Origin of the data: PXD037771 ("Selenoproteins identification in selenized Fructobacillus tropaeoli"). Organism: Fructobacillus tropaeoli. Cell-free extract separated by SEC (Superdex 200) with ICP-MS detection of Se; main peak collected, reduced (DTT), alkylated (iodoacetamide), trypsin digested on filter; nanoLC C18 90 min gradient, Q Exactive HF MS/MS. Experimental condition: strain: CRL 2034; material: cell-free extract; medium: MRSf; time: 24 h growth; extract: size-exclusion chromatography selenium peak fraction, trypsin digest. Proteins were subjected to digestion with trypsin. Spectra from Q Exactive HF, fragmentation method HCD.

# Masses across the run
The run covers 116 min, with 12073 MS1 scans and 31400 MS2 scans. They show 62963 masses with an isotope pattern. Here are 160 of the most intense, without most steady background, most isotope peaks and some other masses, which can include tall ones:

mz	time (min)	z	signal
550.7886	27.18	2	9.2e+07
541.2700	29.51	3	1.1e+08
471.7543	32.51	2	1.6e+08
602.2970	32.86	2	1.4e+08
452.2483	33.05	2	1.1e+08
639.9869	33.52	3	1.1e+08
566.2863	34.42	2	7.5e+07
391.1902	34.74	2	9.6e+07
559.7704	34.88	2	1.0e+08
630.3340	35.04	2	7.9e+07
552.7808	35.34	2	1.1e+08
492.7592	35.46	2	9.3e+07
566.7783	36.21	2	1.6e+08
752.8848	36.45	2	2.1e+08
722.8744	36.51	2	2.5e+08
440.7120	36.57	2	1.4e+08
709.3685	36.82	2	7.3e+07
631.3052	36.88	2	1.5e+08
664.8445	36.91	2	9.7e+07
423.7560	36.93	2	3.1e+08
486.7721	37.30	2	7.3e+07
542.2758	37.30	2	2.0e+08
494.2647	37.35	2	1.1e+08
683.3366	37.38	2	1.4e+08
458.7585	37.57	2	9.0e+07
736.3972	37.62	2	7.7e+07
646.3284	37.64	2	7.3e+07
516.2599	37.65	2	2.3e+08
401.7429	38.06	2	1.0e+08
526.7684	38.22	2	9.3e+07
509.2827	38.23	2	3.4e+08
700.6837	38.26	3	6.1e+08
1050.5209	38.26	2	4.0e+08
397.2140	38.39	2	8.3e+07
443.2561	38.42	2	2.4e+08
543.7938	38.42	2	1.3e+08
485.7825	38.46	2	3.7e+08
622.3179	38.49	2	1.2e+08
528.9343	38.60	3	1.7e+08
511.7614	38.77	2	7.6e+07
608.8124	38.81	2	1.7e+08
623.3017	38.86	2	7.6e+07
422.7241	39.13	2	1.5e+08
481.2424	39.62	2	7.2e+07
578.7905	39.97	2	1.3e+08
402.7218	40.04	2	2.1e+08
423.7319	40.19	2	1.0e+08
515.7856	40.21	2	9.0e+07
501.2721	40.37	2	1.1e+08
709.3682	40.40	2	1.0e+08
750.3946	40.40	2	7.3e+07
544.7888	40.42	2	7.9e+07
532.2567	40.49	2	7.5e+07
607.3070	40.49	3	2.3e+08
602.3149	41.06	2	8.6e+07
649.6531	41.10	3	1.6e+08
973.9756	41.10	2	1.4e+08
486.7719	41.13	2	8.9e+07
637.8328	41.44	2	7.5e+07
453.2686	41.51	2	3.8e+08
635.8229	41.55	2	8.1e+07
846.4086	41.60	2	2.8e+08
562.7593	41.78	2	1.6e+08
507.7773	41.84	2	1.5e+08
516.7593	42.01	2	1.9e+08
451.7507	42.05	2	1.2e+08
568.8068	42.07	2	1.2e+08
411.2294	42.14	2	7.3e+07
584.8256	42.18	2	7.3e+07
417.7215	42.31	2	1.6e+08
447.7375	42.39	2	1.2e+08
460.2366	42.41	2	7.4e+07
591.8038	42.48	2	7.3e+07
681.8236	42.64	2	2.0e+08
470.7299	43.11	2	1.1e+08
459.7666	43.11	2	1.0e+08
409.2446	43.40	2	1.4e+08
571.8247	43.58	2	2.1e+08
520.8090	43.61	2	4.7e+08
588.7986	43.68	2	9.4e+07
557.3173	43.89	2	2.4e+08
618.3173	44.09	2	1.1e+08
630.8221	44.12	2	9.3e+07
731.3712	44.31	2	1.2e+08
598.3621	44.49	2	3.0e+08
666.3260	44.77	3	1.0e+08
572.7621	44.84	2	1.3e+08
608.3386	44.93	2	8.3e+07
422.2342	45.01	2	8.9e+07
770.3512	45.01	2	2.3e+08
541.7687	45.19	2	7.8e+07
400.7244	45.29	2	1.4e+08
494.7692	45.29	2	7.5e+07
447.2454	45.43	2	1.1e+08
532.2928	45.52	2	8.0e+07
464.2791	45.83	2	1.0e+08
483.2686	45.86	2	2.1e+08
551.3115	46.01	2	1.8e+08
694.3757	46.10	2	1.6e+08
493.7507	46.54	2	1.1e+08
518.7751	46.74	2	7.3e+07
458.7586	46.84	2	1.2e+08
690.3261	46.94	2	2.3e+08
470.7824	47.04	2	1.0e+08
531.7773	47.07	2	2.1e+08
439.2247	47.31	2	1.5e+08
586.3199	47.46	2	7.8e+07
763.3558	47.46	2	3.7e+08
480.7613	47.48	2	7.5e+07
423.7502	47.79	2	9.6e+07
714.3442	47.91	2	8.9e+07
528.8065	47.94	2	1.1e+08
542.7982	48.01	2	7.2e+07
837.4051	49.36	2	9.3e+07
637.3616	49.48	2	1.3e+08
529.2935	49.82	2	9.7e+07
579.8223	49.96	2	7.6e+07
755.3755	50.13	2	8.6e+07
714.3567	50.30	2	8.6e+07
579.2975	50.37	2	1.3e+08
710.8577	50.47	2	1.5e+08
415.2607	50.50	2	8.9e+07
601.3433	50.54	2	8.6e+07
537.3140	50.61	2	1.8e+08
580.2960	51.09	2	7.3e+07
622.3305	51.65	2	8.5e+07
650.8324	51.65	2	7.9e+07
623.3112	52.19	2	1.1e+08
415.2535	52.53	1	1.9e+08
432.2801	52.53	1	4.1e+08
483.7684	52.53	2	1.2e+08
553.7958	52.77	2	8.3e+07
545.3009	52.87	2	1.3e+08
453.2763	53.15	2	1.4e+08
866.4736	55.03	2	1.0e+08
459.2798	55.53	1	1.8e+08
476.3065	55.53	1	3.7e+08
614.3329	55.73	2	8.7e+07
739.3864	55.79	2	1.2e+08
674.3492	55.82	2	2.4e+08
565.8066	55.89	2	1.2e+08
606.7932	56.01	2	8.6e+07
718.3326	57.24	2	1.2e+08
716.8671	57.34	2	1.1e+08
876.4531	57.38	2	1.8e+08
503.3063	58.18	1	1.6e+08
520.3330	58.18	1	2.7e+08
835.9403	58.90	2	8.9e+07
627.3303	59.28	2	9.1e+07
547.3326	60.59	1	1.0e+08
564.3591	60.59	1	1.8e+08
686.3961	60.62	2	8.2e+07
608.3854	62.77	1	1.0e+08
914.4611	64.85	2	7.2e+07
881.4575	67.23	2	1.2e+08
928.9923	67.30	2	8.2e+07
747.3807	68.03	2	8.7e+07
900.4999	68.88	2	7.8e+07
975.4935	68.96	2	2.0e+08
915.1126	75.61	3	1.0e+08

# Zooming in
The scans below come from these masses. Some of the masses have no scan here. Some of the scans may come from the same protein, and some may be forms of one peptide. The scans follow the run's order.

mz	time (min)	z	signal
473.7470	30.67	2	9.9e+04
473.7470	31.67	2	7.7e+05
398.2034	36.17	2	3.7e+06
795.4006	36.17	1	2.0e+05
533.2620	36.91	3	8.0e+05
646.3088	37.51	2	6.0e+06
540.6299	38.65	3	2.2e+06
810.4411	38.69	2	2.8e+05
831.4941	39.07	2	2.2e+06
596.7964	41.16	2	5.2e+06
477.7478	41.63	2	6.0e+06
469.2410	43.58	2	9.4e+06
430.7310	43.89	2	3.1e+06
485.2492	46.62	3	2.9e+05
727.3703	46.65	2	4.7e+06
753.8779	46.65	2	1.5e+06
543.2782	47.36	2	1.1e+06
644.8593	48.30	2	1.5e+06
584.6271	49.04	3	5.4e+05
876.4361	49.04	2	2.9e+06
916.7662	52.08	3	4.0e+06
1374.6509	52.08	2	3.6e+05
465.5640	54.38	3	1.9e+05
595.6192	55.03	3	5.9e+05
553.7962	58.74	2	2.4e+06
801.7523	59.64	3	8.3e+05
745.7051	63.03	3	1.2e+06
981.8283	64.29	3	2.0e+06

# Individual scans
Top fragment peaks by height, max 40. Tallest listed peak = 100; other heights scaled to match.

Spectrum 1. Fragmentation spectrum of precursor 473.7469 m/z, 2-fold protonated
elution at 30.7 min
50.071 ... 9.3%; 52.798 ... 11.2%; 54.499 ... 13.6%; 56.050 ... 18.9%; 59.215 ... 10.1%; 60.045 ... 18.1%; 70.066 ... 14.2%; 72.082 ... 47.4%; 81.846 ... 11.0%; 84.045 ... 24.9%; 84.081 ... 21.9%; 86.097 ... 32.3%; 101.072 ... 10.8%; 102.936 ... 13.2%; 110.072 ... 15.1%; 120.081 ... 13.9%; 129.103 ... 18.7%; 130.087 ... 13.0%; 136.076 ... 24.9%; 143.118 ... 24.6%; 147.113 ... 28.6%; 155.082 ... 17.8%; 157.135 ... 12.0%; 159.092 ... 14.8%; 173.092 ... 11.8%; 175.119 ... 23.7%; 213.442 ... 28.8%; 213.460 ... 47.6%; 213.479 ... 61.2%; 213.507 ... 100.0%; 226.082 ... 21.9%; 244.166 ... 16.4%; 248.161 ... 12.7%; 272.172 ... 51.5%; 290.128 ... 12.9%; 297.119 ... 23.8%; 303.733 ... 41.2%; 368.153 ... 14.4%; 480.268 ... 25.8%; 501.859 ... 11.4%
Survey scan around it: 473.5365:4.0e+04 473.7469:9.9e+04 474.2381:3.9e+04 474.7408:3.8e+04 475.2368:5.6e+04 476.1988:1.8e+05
Proposed sequence: [Gln->pyro-Glu]-QNAAVHAPR
Estimated confidence: 99%
Fragment matches: 175.119 y1; 272.172 y2; 480.268 y4; 226.082 b2; 297.119 b3; 368.153 b4; 84.045 a1; 70.066 imm. P; 72.082 imm. V; 101.072 imm. Q; 110.072 imm. H

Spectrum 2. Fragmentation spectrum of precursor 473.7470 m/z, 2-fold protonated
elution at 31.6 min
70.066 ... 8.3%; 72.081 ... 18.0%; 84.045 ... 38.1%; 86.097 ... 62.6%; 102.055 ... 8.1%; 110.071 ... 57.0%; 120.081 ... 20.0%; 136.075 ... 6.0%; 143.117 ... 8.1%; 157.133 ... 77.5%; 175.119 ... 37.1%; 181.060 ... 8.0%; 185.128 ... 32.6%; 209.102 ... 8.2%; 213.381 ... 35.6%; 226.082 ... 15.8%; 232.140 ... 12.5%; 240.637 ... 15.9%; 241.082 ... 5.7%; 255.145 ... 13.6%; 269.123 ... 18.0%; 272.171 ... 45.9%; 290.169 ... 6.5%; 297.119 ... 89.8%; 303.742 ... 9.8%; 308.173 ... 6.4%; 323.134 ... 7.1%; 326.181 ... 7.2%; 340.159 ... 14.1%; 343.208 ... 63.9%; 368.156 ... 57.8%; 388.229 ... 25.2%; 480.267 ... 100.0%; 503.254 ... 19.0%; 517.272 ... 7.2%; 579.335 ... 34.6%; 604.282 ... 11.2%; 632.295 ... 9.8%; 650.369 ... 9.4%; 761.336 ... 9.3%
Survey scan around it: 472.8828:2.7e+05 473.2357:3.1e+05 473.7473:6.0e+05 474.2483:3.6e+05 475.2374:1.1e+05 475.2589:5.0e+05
Same precursor as scan 1. The peaks in common include scan 1's b2, b3, b4, y1, y2 and y4.
Proposed sequence: [Gln->pyro-Glu]-QNAAVHAPR
Estimated confidence: 99%
Fragment matches: 175.119 y1; 272.171 y2; 343.208 y3; 480.267 y4; 240.637 y4++; 579.335 y5; 290.169 y5++; 650.369 y6; 226.082 b2; 297.119 b3; 368.156 b4; 604.282 b6; 255.145 y2-NH3; 326.181 y3-NH3; 84.045 a1; 269.123 a3; 340.159 a4; 209.102 internal HA; 308.173 internal AVH; 70.066 imm. P; 72.081 imm. V; 110.071 imm. H

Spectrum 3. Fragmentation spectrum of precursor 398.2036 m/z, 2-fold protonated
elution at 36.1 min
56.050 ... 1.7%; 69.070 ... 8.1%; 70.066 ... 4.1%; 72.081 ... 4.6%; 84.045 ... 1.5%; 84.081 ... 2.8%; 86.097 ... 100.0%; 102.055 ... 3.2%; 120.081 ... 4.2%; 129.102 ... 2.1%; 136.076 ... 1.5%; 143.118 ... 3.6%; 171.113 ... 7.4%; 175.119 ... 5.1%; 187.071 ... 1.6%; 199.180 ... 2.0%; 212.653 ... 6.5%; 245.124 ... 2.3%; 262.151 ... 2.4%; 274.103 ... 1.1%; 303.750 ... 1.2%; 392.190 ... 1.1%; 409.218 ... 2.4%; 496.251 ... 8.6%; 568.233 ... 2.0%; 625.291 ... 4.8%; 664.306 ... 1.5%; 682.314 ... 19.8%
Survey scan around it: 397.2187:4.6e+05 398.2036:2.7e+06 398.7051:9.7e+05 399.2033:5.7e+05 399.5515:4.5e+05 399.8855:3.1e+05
Proposed sequence: IGESFSR
Estimated confidence: 99%
Fragment matches: 175.119 y1; 262.151 y2; 409.218 y3; 496.251 y4; 625.291 y5; 682.314 y6; 171.113 b2; 245.124 y2-NH3; 392.190 y3-NH3; 664.306 y6-H2O; 143.118 a2; 187.071 internal GE; 274.103 internal GES; 84.045 imm. E-H2O; 86.097 imm. L/I; 102.055 imm. E; 120.081 imm. F

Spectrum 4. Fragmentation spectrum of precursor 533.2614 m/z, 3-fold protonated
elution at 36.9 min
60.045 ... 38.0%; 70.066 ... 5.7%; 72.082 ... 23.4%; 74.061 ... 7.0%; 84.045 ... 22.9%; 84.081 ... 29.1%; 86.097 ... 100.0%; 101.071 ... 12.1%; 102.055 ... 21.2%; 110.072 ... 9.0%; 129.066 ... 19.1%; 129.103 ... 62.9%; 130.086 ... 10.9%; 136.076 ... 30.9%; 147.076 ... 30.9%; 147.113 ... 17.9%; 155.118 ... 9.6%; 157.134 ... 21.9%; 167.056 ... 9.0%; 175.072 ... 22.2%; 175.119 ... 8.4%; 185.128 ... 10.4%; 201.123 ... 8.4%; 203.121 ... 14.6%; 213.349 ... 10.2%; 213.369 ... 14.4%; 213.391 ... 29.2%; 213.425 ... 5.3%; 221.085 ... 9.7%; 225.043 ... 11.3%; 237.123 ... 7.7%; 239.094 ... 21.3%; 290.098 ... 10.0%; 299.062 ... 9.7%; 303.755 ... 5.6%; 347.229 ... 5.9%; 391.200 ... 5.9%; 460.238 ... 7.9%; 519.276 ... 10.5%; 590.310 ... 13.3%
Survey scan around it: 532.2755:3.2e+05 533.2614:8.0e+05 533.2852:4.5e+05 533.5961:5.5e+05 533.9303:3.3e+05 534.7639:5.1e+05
Proposed sequence: SSDIKYEGQAGDSLK
Estimated confidence: 90%
Fragment matches: 147.113 y1; 74.061 y1++; 347.229 y3; 519.276 y5; 590.310 y6; 175.072 b2; 290.098 b3; 129.103 y1-H2O; 130.086 y1-NH3; 60.045 a1; 147.076 a2; 129.066 internal AG; 201.123 internal SL; 84.045 imm. E-H2O; 84.081 imm. K-NH3; 86.097 imm. L/I; 101.071 imm. Q; 102.055 imm. E; 136.076 imm. Y

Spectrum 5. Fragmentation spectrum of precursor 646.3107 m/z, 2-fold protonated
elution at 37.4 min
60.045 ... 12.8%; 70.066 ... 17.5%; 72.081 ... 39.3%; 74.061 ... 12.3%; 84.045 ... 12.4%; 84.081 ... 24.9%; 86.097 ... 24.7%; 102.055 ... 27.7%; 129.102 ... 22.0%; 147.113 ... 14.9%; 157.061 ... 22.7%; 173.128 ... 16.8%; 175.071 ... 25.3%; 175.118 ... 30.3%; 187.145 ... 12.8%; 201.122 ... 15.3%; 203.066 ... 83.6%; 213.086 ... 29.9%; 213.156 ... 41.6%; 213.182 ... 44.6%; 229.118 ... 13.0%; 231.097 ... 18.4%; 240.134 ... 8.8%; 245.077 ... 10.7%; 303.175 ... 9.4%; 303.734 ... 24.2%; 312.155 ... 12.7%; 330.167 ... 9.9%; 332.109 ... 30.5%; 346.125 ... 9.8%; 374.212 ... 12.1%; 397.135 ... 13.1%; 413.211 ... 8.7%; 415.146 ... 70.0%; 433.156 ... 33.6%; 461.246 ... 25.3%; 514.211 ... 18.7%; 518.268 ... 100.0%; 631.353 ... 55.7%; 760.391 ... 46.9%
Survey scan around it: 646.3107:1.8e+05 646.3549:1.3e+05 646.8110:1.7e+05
Proposed sequence: SDETVELGSAQR
Estimated confidence: 99%
Fragment matches: 175.118 y1; 303.175 y2; 374.212 y3; 461.246 y4; 518.268 y5; 631.353 y6; 760.391 y7; 203.066 b2; 332.109 b3; 433.156 b4; 415.146 b4-H2O; 514.211 b5-H2O; 60.045 a1; 175.071 a2; 173.128 internal TV-CO; 201.122 internal TV; 213.086 internal ET-H2O; 229.118 internal VE; 231.097 internal ET; 245.077 internal DE; 312.155 internal ETV-H2O; 330.167 internal ETV; 346.125 internal DET; 72.081 imm. V; 74.061 imm. T; 84.045 imm. E-H2O; 86.097 imm. L/I; 102.055 imm. E

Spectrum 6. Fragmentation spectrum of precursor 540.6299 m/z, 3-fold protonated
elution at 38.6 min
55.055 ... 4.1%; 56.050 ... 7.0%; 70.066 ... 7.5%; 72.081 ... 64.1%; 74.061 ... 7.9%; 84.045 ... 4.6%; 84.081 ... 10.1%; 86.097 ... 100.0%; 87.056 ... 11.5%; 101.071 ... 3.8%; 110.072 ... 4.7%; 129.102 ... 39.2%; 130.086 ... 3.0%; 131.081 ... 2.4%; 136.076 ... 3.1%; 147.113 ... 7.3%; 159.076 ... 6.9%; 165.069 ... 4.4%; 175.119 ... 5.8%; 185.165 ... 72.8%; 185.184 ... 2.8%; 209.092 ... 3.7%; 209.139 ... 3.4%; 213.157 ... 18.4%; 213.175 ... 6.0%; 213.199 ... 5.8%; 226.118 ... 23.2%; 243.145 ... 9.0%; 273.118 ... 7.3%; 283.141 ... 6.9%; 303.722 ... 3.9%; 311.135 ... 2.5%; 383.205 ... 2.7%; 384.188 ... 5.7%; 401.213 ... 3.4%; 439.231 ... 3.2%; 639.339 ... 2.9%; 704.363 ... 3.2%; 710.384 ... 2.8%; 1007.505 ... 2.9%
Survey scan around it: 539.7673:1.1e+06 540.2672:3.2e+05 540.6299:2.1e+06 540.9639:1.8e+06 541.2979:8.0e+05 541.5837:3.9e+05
Proposed sequence: VITGNKPEAAVTYTR
Estimated confidence: 90%
Fragment matches: 175.119 y1; 439.231 y3; 639.339 y5; 710.384 y6; 1007.505 y9; 704.363 y13++; 213.157 b2; 185.165 a2; 131.081 internal TG-CO; 159.076 internal TG; 243.145 internal NK; 273.118 internal TGN; 401.213 internal TGNK; 70.066 imm. P; 72.081 imm. V; 74.061 imm. T; 84.045 imm. E-H2O; 84.081 imm. K-NH3; 86.097 imm. L/I; 87.056 imm. N; 136.076 imm. Y

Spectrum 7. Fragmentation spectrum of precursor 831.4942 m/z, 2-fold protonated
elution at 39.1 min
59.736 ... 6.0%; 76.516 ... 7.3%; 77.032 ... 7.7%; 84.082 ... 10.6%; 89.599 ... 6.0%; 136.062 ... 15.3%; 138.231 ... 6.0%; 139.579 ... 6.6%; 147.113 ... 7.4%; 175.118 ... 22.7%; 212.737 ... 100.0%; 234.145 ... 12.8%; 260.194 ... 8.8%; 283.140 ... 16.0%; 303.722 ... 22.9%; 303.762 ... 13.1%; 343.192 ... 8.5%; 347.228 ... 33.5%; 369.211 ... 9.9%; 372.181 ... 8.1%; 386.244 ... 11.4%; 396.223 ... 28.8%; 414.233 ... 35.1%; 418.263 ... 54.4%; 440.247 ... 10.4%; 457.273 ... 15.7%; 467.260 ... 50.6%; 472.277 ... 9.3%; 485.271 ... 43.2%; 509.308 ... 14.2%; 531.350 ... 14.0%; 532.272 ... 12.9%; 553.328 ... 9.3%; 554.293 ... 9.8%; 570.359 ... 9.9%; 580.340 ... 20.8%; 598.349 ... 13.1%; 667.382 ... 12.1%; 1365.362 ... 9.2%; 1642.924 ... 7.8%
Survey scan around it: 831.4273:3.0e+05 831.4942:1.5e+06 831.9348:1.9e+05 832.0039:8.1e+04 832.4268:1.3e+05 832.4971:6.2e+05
Proposed sequence: not identified

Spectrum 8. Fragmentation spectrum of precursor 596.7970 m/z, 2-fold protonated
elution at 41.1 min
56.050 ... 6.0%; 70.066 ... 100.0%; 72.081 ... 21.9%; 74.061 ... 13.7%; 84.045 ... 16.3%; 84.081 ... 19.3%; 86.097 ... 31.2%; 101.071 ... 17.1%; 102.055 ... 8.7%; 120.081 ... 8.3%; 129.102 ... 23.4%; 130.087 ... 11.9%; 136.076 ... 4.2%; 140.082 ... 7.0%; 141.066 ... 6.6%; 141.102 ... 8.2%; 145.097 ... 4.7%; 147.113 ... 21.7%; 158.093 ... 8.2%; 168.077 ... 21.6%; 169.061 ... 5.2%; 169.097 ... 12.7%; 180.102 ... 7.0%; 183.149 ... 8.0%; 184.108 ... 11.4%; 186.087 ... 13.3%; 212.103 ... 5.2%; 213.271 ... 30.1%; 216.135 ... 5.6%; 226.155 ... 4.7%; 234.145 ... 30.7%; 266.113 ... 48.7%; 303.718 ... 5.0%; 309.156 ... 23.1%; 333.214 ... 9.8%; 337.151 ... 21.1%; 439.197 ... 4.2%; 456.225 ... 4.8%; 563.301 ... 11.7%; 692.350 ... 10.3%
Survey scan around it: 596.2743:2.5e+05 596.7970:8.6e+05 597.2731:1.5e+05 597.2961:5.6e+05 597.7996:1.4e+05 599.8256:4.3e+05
Proposed sequence: QGPAFETEVSK
Estimated confidence: 99%
Fragment matches: 147.113 y1; 234.145 y2; 333.214 y3; 563.301 y5; 692.350 y6; 186.087 b2; 129.102 y1-H2O; 130.087 y1-NH3; 216.135 y2-H2O; 168.077 b2-H2O; 169.061 b2-NH3; 266.113 b3-NH3; 337.151 b4-NH3; 101.071 a1; 158.093 a2; 141.102 internal PA-CO; 169.097 internal PA; 70.066 imm. P; 72.081 imm. V; 74.061 imm. T; 84.045 imm. E-H2O; 84.081 imm. K-NH3; 102.055 imm. E; 120.081 imm. F

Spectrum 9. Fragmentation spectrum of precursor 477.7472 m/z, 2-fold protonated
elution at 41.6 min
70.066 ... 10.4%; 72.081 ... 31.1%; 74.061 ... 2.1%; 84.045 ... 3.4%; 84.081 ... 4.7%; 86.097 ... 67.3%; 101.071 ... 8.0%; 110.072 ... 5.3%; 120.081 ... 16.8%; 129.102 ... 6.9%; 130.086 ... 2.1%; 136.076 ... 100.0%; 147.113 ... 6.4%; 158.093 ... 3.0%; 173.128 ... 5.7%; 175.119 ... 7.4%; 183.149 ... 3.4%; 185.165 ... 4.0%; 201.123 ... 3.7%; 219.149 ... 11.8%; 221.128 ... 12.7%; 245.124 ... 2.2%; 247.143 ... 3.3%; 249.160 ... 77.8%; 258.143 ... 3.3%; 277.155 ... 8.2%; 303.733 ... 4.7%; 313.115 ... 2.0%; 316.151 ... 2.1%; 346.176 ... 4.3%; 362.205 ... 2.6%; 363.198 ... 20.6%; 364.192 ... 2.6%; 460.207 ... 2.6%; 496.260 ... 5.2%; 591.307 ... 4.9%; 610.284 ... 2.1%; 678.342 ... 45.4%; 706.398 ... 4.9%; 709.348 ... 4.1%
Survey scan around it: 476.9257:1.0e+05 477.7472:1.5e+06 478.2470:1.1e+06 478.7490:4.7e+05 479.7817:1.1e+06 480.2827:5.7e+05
Proposed sequence: YISIDTSR
Estimated confidence: 99%
Fragment matches: 175.119 y1; 363.198 y3; 591.307 y5; 678.342 y6; 277.155 b2; 158.093 y1-NH3; 245.124 y2-NH3; 346.176 b3-H2O; 249.160 a2; 173.128 internal IS-CO; 201.123 internal IS; 316.151 internal SID; 74.061 imm. T; 86.097 imm. L/I; 136.076 imm. Y

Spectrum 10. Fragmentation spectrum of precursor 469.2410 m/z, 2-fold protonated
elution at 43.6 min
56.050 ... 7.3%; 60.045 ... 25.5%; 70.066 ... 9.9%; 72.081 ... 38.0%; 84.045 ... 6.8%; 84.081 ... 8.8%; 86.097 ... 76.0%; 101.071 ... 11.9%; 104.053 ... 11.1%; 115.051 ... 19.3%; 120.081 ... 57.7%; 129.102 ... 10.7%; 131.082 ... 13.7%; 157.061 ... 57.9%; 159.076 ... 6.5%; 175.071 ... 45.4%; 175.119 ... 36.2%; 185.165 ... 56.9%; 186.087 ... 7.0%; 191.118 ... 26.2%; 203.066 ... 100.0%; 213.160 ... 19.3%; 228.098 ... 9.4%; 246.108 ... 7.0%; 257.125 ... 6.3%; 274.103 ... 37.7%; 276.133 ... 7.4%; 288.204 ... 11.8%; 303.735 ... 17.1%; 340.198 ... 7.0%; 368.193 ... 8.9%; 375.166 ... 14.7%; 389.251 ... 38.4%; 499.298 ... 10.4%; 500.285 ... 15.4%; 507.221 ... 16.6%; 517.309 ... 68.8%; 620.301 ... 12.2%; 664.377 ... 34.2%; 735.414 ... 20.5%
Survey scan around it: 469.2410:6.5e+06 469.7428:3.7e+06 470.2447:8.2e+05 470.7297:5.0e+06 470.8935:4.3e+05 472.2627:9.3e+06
Proposed sequence: SDAFQTLR
Estimated confidence: 99%
Fragment matches: 175.119 y1; 288.204 y2; 389.251 y3; 517.309 y4; 664.377 y5; 735.414 y6; 203.066 b2; 274.103 b3; 499.298 y4-H2O; 500.285 y4-NH3; 60.045 a1; 175.071 a2; 246.108 a3; 276.133 internal FQ; 84.045 imm. Q-NH3; 86.097 imm. L/I; 101.071 imm. Q; 120.081 imm. F

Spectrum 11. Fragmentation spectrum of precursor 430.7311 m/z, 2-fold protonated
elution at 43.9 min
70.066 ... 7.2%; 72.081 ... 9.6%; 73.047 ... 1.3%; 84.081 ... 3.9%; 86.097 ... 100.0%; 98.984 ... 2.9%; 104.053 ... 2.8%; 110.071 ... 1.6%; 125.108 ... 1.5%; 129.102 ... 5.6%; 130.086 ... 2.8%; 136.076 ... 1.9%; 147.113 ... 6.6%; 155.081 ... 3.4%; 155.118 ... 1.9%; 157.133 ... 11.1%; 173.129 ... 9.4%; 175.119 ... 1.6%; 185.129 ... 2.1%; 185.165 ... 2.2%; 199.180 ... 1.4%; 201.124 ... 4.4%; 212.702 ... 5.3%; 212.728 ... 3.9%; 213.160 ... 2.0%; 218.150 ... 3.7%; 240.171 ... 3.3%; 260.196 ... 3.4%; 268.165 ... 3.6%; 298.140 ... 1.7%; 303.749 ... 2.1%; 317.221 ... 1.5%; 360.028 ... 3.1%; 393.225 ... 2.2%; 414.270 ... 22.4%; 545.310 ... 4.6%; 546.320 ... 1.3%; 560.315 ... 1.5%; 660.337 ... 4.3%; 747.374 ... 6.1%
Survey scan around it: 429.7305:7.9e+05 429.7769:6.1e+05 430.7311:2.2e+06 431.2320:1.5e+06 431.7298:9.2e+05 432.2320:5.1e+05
Proposed sequence: LSDMPGIK
Estimated confidence: 99%
Fragment matches: 147.113 y1; 260.196 y2; 317.221 y3; 414.270 y4; 545.310 y5; 660.337 y6; 747.374 y7; 201.124 b2; 129.102 y1-H2O; 130.086 y1-NH3; 298.140 b3-H2O; 173.129 a2; 155.081 internal PG; 268.165 internal PGI; 70.066 imm. P; 84.081 imm. K-NH3; 86.097 imm. L/I; 104.053 imm. M

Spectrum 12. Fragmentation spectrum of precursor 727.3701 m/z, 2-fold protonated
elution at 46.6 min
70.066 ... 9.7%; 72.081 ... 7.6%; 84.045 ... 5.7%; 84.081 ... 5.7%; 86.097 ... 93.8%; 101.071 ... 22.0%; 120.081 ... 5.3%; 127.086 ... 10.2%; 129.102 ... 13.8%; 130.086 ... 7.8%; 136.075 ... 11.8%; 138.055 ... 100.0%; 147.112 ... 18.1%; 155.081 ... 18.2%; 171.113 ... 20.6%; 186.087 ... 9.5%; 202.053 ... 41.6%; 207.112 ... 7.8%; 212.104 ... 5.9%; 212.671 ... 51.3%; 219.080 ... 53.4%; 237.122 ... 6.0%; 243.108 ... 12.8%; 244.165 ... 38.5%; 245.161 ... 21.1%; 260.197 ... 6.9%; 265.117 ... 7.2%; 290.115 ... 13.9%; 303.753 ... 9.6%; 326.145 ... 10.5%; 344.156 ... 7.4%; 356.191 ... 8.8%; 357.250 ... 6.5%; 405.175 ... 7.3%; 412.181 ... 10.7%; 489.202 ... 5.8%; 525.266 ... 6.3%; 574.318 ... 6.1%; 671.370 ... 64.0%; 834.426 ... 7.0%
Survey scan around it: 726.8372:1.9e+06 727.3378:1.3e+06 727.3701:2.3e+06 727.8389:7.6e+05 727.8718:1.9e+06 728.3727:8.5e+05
Proposed sequence: IGGQTYYPGEQLK
Estimated confidence: 99%
Fragment matches: 147.112 y1; 260.197 y2; 574.318 y5; 671.370 y6; 834.426 y7; 171.113 b2; 356.191 b4; 129.102 y1-H2O; 130.086 y1-NH3; 243.108 internal GGQ; 344.156 internal GGQT; 412.181 internal PGEQ; 525.266 internal PGEQL; 70.066 imm. P; 84.045 imm. E-H2O; 84.081 imm. K-NH3; 86.097 imm. L/I; 101.071 imm. Q; 136.075 imm. Y

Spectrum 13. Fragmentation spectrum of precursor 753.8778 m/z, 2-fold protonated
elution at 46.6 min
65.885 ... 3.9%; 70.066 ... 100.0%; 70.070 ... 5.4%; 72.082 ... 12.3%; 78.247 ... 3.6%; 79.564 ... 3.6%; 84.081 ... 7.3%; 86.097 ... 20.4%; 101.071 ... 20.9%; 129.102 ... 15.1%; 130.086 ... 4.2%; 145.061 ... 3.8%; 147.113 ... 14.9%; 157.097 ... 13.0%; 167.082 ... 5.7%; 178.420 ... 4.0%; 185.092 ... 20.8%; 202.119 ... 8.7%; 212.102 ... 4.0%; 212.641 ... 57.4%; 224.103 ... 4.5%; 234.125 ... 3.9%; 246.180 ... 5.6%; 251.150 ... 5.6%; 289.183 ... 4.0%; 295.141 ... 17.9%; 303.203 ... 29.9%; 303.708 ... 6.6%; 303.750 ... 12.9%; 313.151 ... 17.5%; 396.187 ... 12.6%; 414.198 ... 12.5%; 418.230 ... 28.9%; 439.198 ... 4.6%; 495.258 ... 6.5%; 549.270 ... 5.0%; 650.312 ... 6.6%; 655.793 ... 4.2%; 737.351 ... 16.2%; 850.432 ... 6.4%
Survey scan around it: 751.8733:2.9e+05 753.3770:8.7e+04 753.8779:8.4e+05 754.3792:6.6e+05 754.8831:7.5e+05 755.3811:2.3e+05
Proposed sequence: GSPSQTVISTMN[Deamidated]GVK
Estimated confidence: 99%
Fragment matches: 147.113 y1; 246.180 y2; 303.203 y3; 418.230 y4; 549.270 y5; 650.312 y6; 737.351 y7; 850.432 y8; 145.061 b2; 129.102 y1-H2O; 130.086 y1-NH3; 224.103 b3-H2O; 439.198 b5-H2O; 157.097 internal GV; 167.082 internal SP-H2O; 185.092 internal SP; 295.141 internal PSQ-H2O; 313.151 internal PSQ; 414.198 internal PSQT; 70.066 imm. P; 72.082 imm. V; 84.081 imm. K-NH3; 86.097 imm. L/I; 101.071 imm. Q

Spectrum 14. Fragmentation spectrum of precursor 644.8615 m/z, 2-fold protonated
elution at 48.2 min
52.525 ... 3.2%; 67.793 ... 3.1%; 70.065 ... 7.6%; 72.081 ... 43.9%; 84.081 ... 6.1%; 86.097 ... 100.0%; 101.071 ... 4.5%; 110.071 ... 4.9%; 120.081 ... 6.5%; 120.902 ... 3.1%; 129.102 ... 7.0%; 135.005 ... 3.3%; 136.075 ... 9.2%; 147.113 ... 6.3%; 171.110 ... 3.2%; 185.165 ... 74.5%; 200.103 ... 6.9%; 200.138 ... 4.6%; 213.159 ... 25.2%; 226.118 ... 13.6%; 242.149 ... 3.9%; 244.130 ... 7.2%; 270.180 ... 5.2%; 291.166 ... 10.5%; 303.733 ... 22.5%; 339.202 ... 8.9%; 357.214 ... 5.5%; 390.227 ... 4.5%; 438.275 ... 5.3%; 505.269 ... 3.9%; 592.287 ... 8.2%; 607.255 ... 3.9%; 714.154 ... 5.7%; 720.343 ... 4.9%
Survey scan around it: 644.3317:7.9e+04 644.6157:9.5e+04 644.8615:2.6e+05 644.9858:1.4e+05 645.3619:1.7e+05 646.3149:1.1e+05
Proposed sequence: LVGSVLQSDVSGK
Estimated confidence: 99%
Fragment matches: 147.113 y1; 291.166 y3; 505.269 y5; 592.287 y6; 720.343 y7; 213.159 b2; 270.180 b3; 357.214 b4; 129.102 y1-H2O; 339.202 b4-H2O; 438.275 b5-H2O; 185.165 a2; 226.118 internal VGS-H2O; 242.149 internal LQ; 244.130 internal VGS; 72.081 imm. V; 84.081 imm. K-NH3; 86.097 imm. L/I; 101.071 imm. Q

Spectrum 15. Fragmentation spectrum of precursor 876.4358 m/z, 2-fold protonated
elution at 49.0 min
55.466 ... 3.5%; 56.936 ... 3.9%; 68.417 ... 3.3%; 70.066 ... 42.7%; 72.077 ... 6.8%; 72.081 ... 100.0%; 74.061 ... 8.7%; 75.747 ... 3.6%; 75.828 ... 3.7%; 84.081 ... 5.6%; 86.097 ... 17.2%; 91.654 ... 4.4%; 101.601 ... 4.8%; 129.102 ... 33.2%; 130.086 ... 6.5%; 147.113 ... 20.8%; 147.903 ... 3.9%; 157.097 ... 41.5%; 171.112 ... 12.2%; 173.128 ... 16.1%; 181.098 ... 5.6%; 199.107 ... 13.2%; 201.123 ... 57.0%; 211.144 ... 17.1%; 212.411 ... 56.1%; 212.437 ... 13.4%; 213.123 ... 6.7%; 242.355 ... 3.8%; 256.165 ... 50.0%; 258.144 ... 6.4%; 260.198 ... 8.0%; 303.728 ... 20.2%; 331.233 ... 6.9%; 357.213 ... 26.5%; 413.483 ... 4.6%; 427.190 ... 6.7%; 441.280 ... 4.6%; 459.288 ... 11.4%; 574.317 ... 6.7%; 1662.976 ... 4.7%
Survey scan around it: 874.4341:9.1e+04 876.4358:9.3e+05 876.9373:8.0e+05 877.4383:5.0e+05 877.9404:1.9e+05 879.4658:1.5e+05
Proposed sequence: GVVTPTNNTMYDQAIK
Estimated confidence: 99%
Fragment matches: 147.113 y1; 260.198 y2; 331.233 y3; 459.288 y4; 574.317 y5; 157.097 b2; 256.165 b3; 357.213 b4; 130.086 y1-NH3; 441.280 y4-H2O; 129.102 a2; 171.112 internal TP-CO; 173.128 internal VT-CO; 181.098 internal TP-H2O; 199.107 internal TP; 201.123 internal VT; 427.190 internal PTNN; 70.066 imm. P; 72.081 imm. V; 74.061 imm. T; 84.081 imm. K-NH3; 86.097 imm. L/I

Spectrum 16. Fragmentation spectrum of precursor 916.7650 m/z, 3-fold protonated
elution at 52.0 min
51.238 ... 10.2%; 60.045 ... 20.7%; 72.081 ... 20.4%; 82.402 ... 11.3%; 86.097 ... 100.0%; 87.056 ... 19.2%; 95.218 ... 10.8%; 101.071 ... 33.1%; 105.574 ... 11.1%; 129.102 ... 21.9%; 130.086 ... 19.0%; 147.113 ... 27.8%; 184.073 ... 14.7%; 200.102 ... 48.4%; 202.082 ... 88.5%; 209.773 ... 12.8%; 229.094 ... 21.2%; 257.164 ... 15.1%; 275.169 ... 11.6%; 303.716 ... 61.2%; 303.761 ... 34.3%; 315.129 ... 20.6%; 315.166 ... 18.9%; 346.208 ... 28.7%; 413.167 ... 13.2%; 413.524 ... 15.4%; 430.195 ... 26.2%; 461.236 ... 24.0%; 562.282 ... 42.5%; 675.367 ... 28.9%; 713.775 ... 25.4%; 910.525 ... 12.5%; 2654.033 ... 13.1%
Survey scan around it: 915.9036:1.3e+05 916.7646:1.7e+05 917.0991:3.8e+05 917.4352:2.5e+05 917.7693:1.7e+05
Proposed sequence: SNLDAQVAQANNDINNNNYLTDAQK
Estimated confidence: 90%
Fragment matches: 147.113 y1; 275.169 y2; 346.208 y3; 461.236 y4; 562.282 y5; 675.367 y6; 202.082 b2; 315.166 b3; 430.195 b4; 129.102 y1-H2O; 130.086 y1-NH3; 184.073 b2-H2O; 413.167 b4-NH3; 60.045 a1; 200.102 internal AQ; 229.094 internal NN; 315.129 internal DAQ; 72.081 imm. V; 86.097 imm. L/I; 87.056 imm. N; 101.071 imm. Q

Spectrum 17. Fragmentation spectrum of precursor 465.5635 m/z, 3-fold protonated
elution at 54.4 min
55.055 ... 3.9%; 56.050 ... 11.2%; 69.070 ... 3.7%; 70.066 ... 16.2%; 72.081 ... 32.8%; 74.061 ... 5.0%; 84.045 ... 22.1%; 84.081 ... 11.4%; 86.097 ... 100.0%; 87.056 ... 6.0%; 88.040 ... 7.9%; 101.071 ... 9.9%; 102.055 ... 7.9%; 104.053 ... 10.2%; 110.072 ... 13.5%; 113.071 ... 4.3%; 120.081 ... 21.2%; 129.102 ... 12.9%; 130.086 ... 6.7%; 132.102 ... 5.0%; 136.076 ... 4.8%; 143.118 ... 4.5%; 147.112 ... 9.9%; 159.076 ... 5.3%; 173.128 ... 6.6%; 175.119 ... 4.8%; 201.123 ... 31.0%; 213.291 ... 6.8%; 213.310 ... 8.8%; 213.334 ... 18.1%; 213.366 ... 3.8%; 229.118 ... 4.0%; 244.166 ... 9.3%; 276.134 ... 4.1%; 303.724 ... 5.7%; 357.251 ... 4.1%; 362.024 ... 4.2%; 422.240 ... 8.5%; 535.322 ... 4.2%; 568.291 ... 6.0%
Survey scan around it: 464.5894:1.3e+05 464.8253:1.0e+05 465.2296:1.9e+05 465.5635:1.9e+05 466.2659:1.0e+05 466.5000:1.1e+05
Proposed sequence: DIDANQAMIFQK at M+1
Estimated confidence: 25%
Fragment matches: 147.112 y1; 74.061 y1++; 422.240 y3; 535.322 y4; 229.118 b2; 129.102 y1-H2O; 130.086 y1-NH3; 88.040 a1; 201.123 a2; 276.134 internal FQ; 84.045 imm. Q-NH3; 84.081 imm. K-NH3; 86.097 imm. L/I; 87.056 imm. N; 101.071 imm. Q; 104.053 imm. M; 120.081 imm. F

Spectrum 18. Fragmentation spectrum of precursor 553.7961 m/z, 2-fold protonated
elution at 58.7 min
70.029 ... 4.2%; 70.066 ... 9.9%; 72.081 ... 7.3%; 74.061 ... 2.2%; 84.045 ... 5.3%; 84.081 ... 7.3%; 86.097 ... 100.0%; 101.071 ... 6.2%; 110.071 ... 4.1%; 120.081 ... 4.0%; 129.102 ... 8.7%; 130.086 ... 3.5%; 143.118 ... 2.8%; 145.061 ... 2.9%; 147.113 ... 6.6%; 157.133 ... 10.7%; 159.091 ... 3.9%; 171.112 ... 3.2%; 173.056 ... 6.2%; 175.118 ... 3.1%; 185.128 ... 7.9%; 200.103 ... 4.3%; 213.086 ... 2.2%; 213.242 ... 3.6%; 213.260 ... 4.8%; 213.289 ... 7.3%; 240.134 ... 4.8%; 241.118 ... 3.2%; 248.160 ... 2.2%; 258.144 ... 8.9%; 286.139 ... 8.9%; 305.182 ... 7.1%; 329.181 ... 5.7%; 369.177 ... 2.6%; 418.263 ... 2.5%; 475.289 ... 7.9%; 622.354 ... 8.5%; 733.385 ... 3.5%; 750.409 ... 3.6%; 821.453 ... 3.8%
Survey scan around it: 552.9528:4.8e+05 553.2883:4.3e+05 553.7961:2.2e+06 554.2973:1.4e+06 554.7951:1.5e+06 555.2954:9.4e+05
Proposed sequence: N[Deamidated]GLAQFGLGTK
Estimated confidence: 98%
Fragment matches: 147.113 y1; 248.160 y2; 305.182 y3; 418.263 y4; 475.289 y5; 622.354 y6; 750.409 y7; 821.453 y8; 173.056 b2; 286.139 b3; 129.102 y1-H2O; 130.086 y1-NH3; 733.385 y7-NH3; 145.061 a2; 258.144 a3; 143.118 internal GL-CO; 157.133 internal LA-CO; 171.112 internal GL; 185.128 internal LA; 200.103 internal AQ; 329.181 internal GLGT; 74.061 imm. T; 84.045 imm. Q-NH3; 84.081 imm. K-NH3; 86.097 imm. L/I; 101.071 imm. Q; 120.081 imm. F

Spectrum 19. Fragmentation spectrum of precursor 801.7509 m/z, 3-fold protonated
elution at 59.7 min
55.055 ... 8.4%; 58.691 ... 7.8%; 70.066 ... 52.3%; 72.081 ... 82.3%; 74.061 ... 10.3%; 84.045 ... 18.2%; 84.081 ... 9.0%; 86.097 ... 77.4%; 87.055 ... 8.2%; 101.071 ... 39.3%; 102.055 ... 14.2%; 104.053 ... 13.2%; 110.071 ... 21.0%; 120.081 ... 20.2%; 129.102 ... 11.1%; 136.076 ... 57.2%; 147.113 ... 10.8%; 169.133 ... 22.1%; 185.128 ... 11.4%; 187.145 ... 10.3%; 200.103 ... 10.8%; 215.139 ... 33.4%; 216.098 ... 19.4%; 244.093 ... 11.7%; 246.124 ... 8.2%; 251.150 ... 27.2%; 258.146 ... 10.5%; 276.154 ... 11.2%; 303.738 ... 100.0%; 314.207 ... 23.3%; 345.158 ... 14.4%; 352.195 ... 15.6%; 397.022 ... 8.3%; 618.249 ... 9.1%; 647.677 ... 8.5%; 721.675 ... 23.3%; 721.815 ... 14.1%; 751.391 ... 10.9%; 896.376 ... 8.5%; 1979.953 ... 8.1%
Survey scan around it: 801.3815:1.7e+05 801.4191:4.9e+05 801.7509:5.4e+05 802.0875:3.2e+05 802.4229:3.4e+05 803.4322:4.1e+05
Proposed sequence: LHTLLAQGYSQNEPVGSFALEK at M+1
Estimated confidence: 60%
Fragment matches: 147.113 y1; 74.061 y1++; 276.154 y2; 751.391 y7; 251.150 b2; 352.195 b3; 129.102 y1-H2O; 258.146 y2-H2O; 185.128 internal LA; 187.145 internal TL-CO; 200.103 internal AQ; 215.139 internal TL; 216.098 internal SQ; 244.093 internal NE; 70.066 imm. P; 72.081 imm. V; 84.045 imm. E-H2O; 84.081 imm. K-NH3; 86.097 imm. L/I; 87.055 imm. N; 101.071 imm. Q; 102.055 imm. E; 110.071 imm. H; 120.081 imm. F; 136.076 imm. Y

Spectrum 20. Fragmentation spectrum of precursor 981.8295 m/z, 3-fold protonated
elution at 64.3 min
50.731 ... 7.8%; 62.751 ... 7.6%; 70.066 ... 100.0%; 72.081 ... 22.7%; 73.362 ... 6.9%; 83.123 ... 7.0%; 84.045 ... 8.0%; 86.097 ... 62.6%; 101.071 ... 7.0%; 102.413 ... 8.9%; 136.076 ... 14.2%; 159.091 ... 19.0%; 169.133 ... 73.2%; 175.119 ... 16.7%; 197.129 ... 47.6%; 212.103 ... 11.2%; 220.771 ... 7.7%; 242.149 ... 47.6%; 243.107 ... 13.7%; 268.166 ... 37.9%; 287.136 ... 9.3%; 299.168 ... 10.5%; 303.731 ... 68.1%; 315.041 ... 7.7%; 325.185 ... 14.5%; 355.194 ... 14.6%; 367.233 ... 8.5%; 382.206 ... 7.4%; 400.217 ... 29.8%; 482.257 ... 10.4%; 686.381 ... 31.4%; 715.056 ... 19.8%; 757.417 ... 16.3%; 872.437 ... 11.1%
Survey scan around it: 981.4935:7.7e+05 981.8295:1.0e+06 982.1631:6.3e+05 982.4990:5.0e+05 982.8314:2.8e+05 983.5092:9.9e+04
Proposed sequence: IQGTPNITSYWNQGGSPVAVDAPTALER at M+1
Estimated confidence: 90%
Fragment matches: 175.119 y1; 686.381 y6; 757.417 y7; 872.437 y8; 242.149 b2; 299.168 b3; 400.217 b4; 287.136 y2-NH3; 382.206 b4-H2O; 169.133 internal PV-CO; 197.129 internal PV; 212.103 internal PN; 243.107 internal NQ; 268.166 internal PVA; 325.185 internal PNI; 355.194 internal SPVA; 367.233 internal PVAV; 482.257 internal PVAVD; 70.066 imm. P; 72.081 imm. V; 84.045 imm. E-H2O; 86.097 imm. L/I; 101.071 imm. Q; 136.076 imm. Y; 159.091 imm. W

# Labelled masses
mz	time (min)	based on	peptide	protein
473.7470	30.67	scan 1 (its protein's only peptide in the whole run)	[Gln->pyro-Glu]-QNAAVHAPR	Co/Zn/Cd efflux system protein (A0A3F3HG56) (rests on one peptide)
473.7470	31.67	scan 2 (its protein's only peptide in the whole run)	[Gln->pyro-Glu]-QNAAVHAPR	Co/Zn/Cd efflux system protein (A0A3F3HG56) (rests on one peptide)
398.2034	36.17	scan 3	IGESFSR	Peptidoglycan transpeptidase (Penicillin-binding protein 2) (FtsI) (A0ABM9MZK7)
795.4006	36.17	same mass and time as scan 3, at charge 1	IGESFSR	Peptidoglycan transpeptidase (Penicillin-binding protein 2) (FtsI) (A0ABM9MZK7)
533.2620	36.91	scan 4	SSDIKYEGQAGDSLK	Peptidoglycan transpeptidase (Penicillin-binding protein 2) (FtsI) (A0ABM9MZK7)
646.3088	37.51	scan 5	SDETVELGSAQR	Peptidoglycan transpeptidase (Penicillin-binding protein 2) (FtsI) (A0ABM9MZK7)
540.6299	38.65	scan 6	VITGNKPEAAVTYTR	Peptidoglycan transpeptidase (Penicillin-binding protein 2) (FtsI) (A0ABM9MZK7)
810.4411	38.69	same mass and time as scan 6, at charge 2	VITGNKPEAAVTYTR	Peptidoglycan transpeptidase (Penicillin-binding protein 2) (FtsI) (A0ABM9MZK7)
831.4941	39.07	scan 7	unknown	-
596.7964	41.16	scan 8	QGPAFETEVSK	Peptidoglycan transpeptidase (Penicillin-binding protein 2) (FtsI) (A0ABM9MZK7)
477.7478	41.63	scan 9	YISIDTSR	Peptidoglycan transpeptidase (Penicillin-binding protein 2) (FtsI) (A0ABM9MZK7)
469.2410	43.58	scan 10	SDAFQTLR	Peptidoglycan transpeptidase (Penicillin-binding protein 2) (FtsI) (A0ABM9MZK7)
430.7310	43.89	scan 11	LSDMPGIK	Peptidoglycan transpeptidase (Penicillin-binding protein 2) (FtsI) (A0ABM9MZK7)
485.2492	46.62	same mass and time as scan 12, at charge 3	IGGQTYYPGEQLK	Peptidoglycan transpeptidase (Penicillin-binding protein 2) (FtsI) (A0ABM9MZK7)
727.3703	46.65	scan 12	IGGQTYYPGEQLK	Peptidoglycan transpeptidase (Penicillin-binding protein 2) (FtsI) (A0ABM9MZK7)
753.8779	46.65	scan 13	GSPSQTVISTMN[Deamidated]GVK	Peptidoglycan transpeptidase (Penicillin-binding protein 2) (FtsI) (A0ABM9MZK7)
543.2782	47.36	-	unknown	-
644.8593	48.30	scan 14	LVGSVLQSDVSGK	Peptidoglycan transpeptidase (Penicillin-binding protein 2) (FtsI) (A0ABM9MZK7)
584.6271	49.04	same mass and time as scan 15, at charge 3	GVVTPTNNTMYDQAIK	Peptidoglycan transpeptidase (Penicillin-binding protein 2) (FtsI) (A0ABM9MZK7)
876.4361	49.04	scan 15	GVVTPTNNTMYDQAIK	Peptidoglycan transpeptidase (Penicillin-binding protein 2) (FtsI) (A0ABM9MZK7)
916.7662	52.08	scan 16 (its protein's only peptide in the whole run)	SNLDAQVAQANNDINNNNYLTDAQK	Extracellular matrix binding protein (A0A3F3H027) (rests on one peptide)
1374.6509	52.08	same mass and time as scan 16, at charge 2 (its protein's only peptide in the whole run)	SNLDAQVAQANNDINNNNYLTDAQK	Extracellular matrix binding protein (A0A3F3H027) (rests on one peptide)
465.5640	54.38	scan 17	DIDANQAMIFQK at M+1 (only a guess)	Peptidoglycan transpeptidase (Penicillin-binding protein 2) (FtsI) (A0ABM9MZK7), if the peptide is right
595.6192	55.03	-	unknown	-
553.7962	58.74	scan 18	N[Deamidated]GLAQFGLGTK	Peptidoglycan transpeptidase (Penicillin-binding protein 2) (FtsI) (A0ABM9MZK7)
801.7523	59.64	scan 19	LHTLLAQGYSQNEPVGSFALEK at M+1 (uncertain)	Peptidoglycan transpeptidase (Penicillin-binding protein 2) (FtsI) (A0ABM9MZK7), if the peptide is right
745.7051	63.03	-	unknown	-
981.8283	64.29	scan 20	IQGTPNITSYWNQGGSPVAVDAPTALER at M+1	Peptidoglycan transpeptidase (Penicillin-binding protein 2) (FtsI) (A0ABM9MZK7)

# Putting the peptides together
- Scans 3, 4, 5, 6, 8, 9, 10, 11, 12, 13, 14, 15, 18 and 20: 14 peptides of Peptidoglycan transpeptidase (Penicillin-binding protein 2) (FtsI) (R53137_KAKDMLNK_01330, A0ABM9MZK7). These scans cover residues 48-70, 80-94, 113-120, 217-231, 287-316, 400-443, 456-468, 471-489 and 547-559 of its 679 residues. Scans 17 and 19 may belong here too.